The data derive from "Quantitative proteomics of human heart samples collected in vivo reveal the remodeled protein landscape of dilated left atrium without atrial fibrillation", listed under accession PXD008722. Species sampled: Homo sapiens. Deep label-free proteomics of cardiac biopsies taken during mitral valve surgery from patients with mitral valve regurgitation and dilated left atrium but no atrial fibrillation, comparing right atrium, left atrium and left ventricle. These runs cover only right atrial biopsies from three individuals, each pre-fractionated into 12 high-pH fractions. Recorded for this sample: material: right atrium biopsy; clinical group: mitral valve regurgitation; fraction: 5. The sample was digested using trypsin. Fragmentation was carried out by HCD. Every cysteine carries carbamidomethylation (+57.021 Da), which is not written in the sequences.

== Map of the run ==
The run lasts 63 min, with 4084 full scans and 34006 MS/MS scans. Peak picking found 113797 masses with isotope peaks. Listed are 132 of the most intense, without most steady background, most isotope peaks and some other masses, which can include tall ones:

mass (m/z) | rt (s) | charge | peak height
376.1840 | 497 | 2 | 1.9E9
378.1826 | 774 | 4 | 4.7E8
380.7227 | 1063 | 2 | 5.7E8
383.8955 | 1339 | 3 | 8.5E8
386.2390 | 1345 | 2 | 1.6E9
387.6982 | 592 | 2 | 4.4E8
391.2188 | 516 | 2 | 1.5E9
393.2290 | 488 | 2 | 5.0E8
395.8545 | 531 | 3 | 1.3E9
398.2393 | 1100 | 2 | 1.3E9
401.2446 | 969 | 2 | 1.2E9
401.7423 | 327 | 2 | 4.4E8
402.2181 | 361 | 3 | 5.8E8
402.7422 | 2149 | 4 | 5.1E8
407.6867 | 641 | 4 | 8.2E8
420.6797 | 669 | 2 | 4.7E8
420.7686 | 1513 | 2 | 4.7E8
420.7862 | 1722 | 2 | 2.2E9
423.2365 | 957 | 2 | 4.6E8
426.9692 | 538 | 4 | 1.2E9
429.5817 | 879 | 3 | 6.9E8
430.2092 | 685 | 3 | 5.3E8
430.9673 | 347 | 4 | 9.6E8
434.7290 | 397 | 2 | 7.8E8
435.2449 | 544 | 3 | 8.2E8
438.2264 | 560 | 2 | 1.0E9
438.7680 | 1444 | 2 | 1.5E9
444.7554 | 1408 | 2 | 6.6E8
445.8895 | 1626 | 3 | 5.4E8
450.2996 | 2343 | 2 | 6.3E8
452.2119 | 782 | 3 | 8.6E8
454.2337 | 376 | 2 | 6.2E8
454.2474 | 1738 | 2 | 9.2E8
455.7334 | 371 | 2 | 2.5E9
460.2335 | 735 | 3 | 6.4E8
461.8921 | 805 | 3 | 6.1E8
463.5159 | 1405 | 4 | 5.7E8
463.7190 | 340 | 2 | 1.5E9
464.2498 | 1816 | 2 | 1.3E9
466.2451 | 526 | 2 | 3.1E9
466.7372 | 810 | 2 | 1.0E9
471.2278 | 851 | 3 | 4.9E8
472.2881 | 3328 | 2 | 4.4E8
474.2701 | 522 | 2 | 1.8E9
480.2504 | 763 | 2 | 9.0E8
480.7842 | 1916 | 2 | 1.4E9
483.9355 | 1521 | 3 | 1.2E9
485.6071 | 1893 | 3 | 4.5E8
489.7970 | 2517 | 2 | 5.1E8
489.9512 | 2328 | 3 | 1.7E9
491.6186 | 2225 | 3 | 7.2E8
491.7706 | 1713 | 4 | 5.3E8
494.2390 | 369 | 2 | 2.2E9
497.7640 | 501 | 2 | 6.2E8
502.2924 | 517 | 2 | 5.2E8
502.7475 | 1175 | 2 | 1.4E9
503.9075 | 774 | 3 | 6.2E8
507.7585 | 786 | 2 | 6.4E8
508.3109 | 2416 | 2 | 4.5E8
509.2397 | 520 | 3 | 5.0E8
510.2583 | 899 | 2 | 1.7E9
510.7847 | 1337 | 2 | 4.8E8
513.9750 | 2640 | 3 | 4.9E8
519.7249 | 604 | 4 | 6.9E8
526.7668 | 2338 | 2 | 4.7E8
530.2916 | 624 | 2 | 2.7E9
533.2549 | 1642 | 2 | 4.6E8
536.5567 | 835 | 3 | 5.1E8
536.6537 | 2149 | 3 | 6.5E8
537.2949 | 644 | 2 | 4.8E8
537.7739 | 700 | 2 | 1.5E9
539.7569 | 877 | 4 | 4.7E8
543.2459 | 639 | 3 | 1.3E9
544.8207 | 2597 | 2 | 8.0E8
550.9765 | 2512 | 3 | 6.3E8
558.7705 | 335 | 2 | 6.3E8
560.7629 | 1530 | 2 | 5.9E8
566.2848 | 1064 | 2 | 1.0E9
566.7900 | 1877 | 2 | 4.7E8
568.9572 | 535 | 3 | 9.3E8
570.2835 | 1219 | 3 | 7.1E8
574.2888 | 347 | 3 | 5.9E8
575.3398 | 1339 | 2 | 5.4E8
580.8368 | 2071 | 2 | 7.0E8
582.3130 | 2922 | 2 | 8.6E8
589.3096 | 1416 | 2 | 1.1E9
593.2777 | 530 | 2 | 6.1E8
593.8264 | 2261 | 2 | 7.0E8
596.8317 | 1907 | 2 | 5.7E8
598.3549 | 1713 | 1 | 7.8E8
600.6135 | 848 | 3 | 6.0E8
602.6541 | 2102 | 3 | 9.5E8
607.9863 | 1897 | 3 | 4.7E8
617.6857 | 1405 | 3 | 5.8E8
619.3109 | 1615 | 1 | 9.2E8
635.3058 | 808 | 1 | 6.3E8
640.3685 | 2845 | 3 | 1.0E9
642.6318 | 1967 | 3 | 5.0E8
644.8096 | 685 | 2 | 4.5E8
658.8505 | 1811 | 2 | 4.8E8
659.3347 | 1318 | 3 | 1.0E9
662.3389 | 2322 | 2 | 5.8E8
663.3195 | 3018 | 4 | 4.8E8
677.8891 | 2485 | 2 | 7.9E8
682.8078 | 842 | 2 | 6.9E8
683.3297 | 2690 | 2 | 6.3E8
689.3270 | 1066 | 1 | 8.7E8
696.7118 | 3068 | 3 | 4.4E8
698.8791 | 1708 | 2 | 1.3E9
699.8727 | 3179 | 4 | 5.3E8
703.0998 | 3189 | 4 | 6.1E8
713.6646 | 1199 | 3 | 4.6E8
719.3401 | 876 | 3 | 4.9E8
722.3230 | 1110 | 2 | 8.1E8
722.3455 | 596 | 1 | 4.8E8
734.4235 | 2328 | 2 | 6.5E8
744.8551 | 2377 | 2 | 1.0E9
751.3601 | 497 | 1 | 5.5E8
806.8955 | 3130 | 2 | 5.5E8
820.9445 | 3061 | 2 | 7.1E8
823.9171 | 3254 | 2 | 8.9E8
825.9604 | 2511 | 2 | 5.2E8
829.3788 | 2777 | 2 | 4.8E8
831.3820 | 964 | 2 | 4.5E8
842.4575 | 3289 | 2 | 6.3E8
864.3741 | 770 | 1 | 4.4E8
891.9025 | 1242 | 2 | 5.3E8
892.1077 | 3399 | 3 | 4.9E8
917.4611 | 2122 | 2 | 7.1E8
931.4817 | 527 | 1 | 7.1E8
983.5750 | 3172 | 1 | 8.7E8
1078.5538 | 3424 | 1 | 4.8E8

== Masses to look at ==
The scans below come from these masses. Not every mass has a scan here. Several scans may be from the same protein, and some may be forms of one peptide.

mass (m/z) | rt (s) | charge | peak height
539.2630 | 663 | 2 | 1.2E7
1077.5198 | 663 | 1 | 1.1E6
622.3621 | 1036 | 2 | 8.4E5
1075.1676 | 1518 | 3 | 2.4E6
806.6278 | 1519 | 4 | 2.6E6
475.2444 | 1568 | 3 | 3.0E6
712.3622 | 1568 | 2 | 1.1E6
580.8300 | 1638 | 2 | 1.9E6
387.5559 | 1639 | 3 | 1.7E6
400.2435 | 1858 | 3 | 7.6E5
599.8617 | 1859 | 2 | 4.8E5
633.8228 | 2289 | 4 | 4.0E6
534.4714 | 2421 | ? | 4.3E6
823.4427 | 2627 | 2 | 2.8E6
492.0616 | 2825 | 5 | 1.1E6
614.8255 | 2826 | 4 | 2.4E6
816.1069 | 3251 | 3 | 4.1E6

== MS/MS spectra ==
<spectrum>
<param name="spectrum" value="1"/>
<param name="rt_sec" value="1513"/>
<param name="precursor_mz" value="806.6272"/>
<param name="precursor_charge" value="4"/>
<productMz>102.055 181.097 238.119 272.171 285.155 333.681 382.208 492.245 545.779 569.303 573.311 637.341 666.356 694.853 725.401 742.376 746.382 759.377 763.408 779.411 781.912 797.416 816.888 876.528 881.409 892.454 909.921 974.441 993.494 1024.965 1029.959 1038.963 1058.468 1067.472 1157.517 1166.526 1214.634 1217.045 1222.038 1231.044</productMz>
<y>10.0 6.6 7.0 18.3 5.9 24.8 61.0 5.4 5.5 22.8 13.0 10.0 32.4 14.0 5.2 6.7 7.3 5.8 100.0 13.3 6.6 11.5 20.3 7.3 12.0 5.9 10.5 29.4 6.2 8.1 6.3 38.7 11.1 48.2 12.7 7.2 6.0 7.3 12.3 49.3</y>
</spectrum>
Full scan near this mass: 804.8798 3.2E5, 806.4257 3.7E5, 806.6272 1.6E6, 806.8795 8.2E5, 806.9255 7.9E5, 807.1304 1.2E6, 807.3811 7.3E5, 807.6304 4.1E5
Best hit: ERRPGGAGGPPIQDEDEGEEGPTEPPPAEPR
How sure: confident
Fragment ions:
y2 272.17
y5 569.30
y5^2 285.16
y6 666.36
y6^2 333.68
y7 763.41
y7^2 382.21
y8 892.45
y9 993.49
y10^2 545.78
y23^2 1222.04
b12^2 573.31
b13^2 637.34
b14^2 694.85
b15^2 759.38
b16^2 816.89
b17^2 881.41
b18^2 909.92
b19^2 974.44
b20^2 1038.96
b21^2 1067.47
b23^2 1166.53
b24^2 1231.04
y7-NH3 746.38
b20-H2O^2 1029.96
b21-H2O^2 1058.47
b23-H2O^2 1157.52
a1 102.06
internal PPPAE 492.25

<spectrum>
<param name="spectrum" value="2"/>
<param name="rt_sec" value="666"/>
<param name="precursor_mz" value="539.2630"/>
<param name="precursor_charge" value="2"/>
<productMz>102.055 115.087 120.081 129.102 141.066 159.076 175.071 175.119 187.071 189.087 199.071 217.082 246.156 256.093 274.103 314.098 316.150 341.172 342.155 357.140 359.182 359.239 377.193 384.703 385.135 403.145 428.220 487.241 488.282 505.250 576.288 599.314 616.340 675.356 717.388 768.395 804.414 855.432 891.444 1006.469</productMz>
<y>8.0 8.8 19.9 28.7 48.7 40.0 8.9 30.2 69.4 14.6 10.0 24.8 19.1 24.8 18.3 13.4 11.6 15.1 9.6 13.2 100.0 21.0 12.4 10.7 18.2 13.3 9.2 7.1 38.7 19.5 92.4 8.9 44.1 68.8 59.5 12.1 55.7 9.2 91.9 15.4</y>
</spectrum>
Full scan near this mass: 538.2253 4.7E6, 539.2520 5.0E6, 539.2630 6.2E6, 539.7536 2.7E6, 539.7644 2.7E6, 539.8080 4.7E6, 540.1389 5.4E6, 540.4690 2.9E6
Best hit: ADSSTQELAR
How sure: confident
Fragment ions:
y1 175.12
y2 246.16
y3 359.24
y4 488.28
y5 616.34
y6 717.39
y7 804.41
y8 891.44
y9 1006.47
b2 187.07
b3 274.10
y5-NH3 599.31
b3-H2O 256.09
a2 159.08
internal SS 175.07
internal ST 189.09
imm E 102.06

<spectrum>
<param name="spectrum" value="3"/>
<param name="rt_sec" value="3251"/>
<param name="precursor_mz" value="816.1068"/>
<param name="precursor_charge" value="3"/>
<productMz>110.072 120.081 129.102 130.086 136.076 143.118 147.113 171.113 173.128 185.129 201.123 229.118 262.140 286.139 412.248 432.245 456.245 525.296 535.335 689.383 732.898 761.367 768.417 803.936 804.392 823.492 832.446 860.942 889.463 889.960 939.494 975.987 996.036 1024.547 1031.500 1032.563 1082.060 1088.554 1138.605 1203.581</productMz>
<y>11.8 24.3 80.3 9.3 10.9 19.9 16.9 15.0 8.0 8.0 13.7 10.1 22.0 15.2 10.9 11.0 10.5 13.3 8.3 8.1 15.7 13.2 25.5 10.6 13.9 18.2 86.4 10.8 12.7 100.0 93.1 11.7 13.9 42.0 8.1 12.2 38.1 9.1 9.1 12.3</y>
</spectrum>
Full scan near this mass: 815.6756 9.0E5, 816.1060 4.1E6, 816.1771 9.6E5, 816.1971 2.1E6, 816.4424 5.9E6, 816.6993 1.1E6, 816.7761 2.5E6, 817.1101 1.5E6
Best hit: GLLDGLVN[+0.9840]GAASSAGIPEPPRLQGR
How sure: confident
Fragment ions:
y7 823.49
y7^2 412.25
y9^2 525.30
y13^2 689.38
y14^2 732.90
y15^2 768.42
y16^2 803.94
y17^2 832.45
y18^2 889.96
y19^2 939.49
y20^2 996.04
y21^2 1024.55
y22^2 1082.06
y23^2 1138.61
b2 171.11
b5 456.25
y9-NH3 1032.56
a2 143.12
internal LD-CO 201.12
internal LD 229.12
internal LDG 286.14

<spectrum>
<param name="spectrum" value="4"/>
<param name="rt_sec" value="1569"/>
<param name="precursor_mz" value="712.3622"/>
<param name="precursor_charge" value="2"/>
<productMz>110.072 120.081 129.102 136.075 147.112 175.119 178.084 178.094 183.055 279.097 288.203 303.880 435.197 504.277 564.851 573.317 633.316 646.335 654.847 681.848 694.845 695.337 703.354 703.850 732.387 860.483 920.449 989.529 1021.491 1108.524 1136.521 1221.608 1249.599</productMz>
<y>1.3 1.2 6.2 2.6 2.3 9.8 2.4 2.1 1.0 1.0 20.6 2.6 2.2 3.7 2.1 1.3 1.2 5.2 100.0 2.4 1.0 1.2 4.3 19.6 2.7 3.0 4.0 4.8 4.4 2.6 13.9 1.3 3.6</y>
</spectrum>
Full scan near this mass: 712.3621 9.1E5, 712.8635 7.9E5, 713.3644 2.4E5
Best hit: DYREKVESELR
How sure: confident
Fragment ions:
y1 175.12
y2 288.20
y4 504.28
y5 633.32
y6 732.39
y7 860.48
y8 989.53
y9^2 573.32
y10^2 654.85
b2 279.10
b3 435.20
b7 920.45
b9 1136.52
b10 1249.60
y10-NH3^2 646.34
a9 1108.52
a10 1221.61
p-H2O^2 703.35
p-NH3^2 703.85
imm Y 136.08

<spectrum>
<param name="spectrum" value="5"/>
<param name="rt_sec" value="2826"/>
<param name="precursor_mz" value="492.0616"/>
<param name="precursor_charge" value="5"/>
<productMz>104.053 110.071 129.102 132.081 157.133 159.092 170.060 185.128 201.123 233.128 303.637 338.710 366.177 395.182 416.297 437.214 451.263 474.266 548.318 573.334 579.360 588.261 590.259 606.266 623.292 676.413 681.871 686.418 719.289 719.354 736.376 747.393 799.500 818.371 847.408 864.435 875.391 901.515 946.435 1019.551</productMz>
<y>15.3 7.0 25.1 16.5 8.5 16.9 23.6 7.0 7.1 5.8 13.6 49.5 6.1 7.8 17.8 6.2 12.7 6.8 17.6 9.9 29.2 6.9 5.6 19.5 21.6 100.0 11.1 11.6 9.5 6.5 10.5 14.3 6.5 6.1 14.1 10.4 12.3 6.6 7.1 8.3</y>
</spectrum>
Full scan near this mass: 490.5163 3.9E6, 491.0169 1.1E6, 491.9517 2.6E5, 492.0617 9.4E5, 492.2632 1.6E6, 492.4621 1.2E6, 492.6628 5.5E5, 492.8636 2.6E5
Best hit: WAHLDIAGVMTNKDEVPYLRK
How sure: confident
Fragment ions:
y3 416.30
y4 579.36
y5 676.41
y5^2 338.71
y8 1019.55
y11^2 681.87
y12^2 747.39
b3 395.18
b5 623.29
b6 736.38
b8 864.44
y1-H2O 129.10
internal HLD 366.18
internal AHLD 437.21
imm M 104.05
imm H 110.07
imm W 159.09
Probably mixed in: ALILVGLER, 2+, precursor 492.32. Ions: b2 185.13, y4 474.27, y5 573.33, y6 686.42, y7 799.50

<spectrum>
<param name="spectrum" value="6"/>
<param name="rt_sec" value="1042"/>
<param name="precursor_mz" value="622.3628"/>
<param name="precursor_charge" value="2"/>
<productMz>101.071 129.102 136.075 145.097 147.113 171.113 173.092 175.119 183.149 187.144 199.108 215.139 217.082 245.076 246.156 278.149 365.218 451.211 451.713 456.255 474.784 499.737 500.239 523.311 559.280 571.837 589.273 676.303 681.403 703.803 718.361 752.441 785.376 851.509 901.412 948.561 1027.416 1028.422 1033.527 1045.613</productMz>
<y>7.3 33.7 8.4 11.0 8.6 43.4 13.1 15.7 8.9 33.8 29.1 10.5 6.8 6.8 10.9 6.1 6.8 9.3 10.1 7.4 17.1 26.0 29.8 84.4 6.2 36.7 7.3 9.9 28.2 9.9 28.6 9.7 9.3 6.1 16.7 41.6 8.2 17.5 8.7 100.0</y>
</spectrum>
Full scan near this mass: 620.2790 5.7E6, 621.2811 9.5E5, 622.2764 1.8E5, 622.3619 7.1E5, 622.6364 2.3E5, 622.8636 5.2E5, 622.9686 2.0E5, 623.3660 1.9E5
Best hit: TPPPVAPKPPSR
How sure: confident
Fragment ions:
y1 175.12
y4 456.26
y6 681.40
y7 752.44
y8 851.51
y9 948.56
y9^2 474.78
y10 1045.61
y10^2 523.31
y11^2 571.84
b2 199.11
b3-H2O 278.15
a2 171.11
internal PPVA 365.22

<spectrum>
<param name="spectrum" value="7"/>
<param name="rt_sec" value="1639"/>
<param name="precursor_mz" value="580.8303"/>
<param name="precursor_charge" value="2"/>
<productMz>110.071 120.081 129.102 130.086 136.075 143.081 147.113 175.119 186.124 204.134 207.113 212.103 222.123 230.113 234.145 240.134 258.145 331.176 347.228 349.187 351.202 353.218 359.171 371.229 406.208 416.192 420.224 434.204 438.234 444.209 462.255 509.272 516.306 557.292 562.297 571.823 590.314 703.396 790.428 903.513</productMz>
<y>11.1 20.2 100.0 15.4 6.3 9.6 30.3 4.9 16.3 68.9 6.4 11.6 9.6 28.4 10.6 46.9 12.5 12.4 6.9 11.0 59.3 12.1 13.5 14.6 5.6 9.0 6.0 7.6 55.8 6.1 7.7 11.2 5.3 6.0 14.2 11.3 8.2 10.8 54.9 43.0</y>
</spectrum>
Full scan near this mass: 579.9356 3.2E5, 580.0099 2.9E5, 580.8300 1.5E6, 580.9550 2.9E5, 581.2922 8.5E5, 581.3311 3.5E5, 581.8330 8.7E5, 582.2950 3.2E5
Best hit: EKISLQDLSK
How sure: confident
Fragment ions:
y1 147.11
y2 234.15
y3 347.23
y4 462.26
y5 590.31
y6 703.40
y7 790.43
y8 903.51
y9^2 516.31
b2 258.15
b3 371.23
y1-H2O 129.10
y1-NH3 130.09
b2-H2O 240.13
b3-H2O 353.22
p-H2O^2 571.82
internal SLQD 444.21

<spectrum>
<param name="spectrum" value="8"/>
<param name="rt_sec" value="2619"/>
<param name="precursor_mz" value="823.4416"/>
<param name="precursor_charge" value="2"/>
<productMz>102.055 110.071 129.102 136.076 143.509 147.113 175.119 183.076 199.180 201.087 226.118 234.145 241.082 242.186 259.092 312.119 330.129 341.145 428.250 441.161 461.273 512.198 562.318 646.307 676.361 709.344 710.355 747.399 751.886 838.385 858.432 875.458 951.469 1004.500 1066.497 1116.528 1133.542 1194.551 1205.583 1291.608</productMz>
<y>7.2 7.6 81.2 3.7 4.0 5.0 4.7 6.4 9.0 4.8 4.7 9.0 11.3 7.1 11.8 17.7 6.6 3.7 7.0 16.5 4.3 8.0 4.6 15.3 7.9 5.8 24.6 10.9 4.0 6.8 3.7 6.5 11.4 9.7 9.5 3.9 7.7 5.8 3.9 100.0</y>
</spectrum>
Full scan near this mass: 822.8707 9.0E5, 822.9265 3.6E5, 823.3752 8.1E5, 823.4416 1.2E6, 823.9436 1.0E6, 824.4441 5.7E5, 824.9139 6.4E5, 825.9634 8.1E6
Best hit: LLKPQDLEMQFQR
How sure: confident
Fragment ions:
y1 175.12
y5 709.34
y6 838.39
y7 951.47
y8 1066.50
y9 1194.55
y10 1291.61
y10^2 646.31
y11^2 710.36
a2 199.18
internal PQD 341.15
imm E 102.06

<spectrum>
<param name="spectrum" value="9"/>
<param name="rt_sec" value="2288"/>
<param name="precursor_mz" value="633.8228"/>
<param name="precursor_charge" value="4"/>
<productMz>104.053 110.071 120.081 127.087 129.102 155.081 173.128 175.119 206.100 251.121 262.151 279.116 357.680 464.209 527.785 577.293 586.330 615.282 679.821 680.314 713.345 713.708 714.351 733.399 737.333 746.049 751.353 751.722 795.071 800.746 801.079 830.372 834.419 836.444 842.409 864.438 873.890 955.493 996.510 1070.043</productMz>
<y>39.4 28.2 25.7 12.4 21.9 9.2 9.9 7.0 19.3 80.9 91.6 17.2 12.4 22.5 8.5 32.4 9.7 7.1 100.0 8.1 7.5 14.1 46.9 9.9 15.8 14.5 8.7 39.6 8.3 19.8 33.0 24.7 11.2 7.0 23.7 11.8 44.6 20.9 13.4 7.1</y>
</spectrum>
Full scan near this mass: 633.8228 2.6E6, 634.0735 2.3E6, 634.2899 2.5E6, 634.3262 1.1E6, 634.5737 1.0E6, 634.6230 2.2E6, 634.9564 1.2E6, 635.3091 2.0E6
Best hit: MFNTTRIPGKDTDVLQHLSDSR selected as M+1
How sure: confident
Fragment ions:
y1 175.12
y2 262.15
y4 464.21
y5 577.29
y6 714.35
y6^2 357.68
y7 842.41
y8 955.49
y9^2 527.79
y15^2 834.42
y19^3 713.71
y20^3 751.72
y21^3 800.75
b2 279.12
b6 751.35
b7 864.44
a2 251.12
a7 836.44
internal PG-CO 127.09
internal PG 155.08
imm M 104.05
imm H 110.07
imm F 120.08
y21^3 M+1 801.08

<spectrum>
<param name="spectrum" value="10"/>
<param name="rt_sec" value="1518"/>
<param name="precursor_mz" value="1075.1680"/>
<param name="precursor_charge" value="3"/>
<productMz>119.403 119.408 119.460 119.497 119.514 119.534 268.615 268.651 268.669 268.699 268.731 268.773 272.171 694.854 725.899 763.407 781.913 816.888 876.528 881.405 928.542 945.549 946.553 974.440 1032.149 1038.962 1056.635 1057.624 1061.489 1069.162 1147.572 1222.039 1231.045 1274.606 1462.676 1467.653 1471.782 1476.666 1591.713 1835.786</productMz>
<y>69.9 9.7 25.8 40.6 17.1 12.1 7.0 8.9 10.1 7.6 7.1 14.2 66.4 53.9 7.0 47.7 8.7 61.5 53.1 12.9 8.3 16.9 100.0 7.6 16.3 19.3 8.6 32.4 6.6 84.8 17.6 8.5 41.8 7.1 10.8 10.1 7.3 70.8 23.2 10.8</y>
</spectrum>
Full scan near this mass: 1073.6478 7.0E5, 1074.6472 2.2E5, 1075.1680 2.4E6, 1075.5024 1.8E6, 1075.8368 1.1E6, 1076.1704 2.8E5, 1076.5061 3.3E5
Same neutral mass as scan 1, in a different charge state and at about the same time. Recurring here: that scan's b16^2, b17^2, b19^2, b20^2, b24^2, y2, y7 and y23^2.
Best hit: ERRPGGAGGPPIQDEDEGEEGPTEPPPAEPR
How sure: fairly confident
Fragment ions:
y2 272.17
y7 763.41
y11 1147.57
y14 1462.68
y15 1591.71
y17 1835.79
y23^2 1222.04
y30^3 1032.15
b14^2 694.85
b16^2 816.89
b17^2 881.41
b19^2 974.44
b20^2 1038.96
b24^2 1231.05
b29^2 1476.67
b29-H2O^2 1467.65
p-H2O^3 1069.16

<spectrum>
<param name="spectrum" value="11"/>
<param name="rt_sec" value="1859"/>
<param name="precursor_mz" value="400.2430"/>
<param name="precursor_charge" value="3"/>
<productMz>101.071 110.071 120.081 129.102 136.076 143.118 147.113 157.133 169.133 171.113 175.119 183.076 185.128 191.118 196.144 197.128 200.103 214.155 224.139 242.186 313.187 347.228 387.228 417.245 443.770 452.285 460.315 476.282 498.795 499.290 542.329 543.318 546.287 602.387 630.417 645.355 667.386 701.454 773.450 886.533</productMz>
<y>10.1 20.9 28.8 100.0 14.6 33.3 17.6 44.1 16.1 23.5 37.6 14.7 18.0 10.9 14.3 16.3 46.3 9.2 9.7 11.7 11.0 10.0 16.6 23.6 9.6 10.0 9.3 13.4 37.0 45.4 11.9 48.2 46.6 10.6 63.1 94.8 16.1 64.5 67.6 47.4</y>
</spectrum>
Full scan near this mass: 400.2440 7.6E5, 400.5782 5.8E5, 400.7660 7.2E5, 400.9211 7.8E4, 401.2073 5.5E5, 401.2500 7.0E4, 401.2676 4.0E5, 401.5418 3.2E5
Best hit: LAQLKVELER
How sure: confident
Fragment ions:
y1 175.12
y3 417.25
y4 546.29
y5 645.36
y6 773.45
y6^2 387.23
y7 886.53
y7^2 443.77
y9^2 543.32
b2 185.13
b3 313.19
y8-H2O^2 498.80
y8-NH3^2 499.29
a2 157.13
internal AQ 200.10
internal LK 242.19
imm Q 101.07

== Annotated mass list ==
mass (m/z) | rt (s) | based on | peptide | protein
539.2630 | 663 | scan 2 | ADSSTQELAR | SYNPO2L
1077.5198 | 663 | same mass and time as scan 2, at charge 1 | ADSSTQELAR | SYNPO2L
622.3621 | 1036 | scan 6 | TPPPVAPKPPSR | SYNPO2L
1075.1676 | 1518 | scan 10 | ERRPGGAGGPPIQDEDEGEEGPTEPPPAEPR | PPP1R12C
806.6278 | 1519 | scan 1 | ERRPGGAGGPPIQDEDEGEEGPTEPPPAEPR | PPP1R12C
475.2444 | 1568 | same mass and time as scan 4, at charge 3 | DYREKVESELR | YWHAQ
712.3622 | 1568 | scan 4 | DYREKVESELR | YWHAQ
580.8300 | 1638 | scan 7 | EKISLQDLSK | PPP1R12C
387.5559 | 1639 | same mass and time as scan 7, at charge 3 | EKISLQDLSK | PPP1R12C
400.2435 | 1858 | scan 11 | LAQLKVELER | PPP1R12C
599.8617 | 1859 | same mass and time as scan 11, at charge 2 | LAQLKVELER | PPP1R12C
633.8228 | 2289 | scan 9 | MFNTTRIPGKDTDVLQHLSDSR selected as M+1 | CPT1B
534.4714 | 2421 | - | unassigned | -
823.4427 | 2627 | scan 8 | LLKPQDLEMQFQR | CPT1B
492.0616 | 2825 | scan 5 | WAHLDIAGVMTNKDEVPYLRK | LAP3
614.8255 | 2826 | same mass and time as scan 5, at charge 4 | WAHLDIAGVMTNKDEVPYLRK | LAP3
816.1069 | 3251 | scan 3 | GLLDGLVN[+0.9840]GAASSAGIPEPPRLQGR | SYNPO2L

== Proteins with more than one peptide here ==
- Scans 1, 7, 10 and 11: 3 peptides of Protein phosphatase 1 regulatory subunit 12C (PPP1R12C, Q9BZL4). These scans cover residues 352-392 and 708-717 of its 782 residues.
- Scans 2, 3 and 6: 3 peptides of Synaptopodin 2-like protein (SYNPO2L, Q9H987). These scans cover residues 398-407 and 721-757 of its 977 residues.
- Scans 8 and 9: 2 peptides of Carnitine O-palmitoyltransferase 1, muscle isoform (CPT1B, Q92523). These scans cover residues 312-333 and 354-366 of its 772 residues.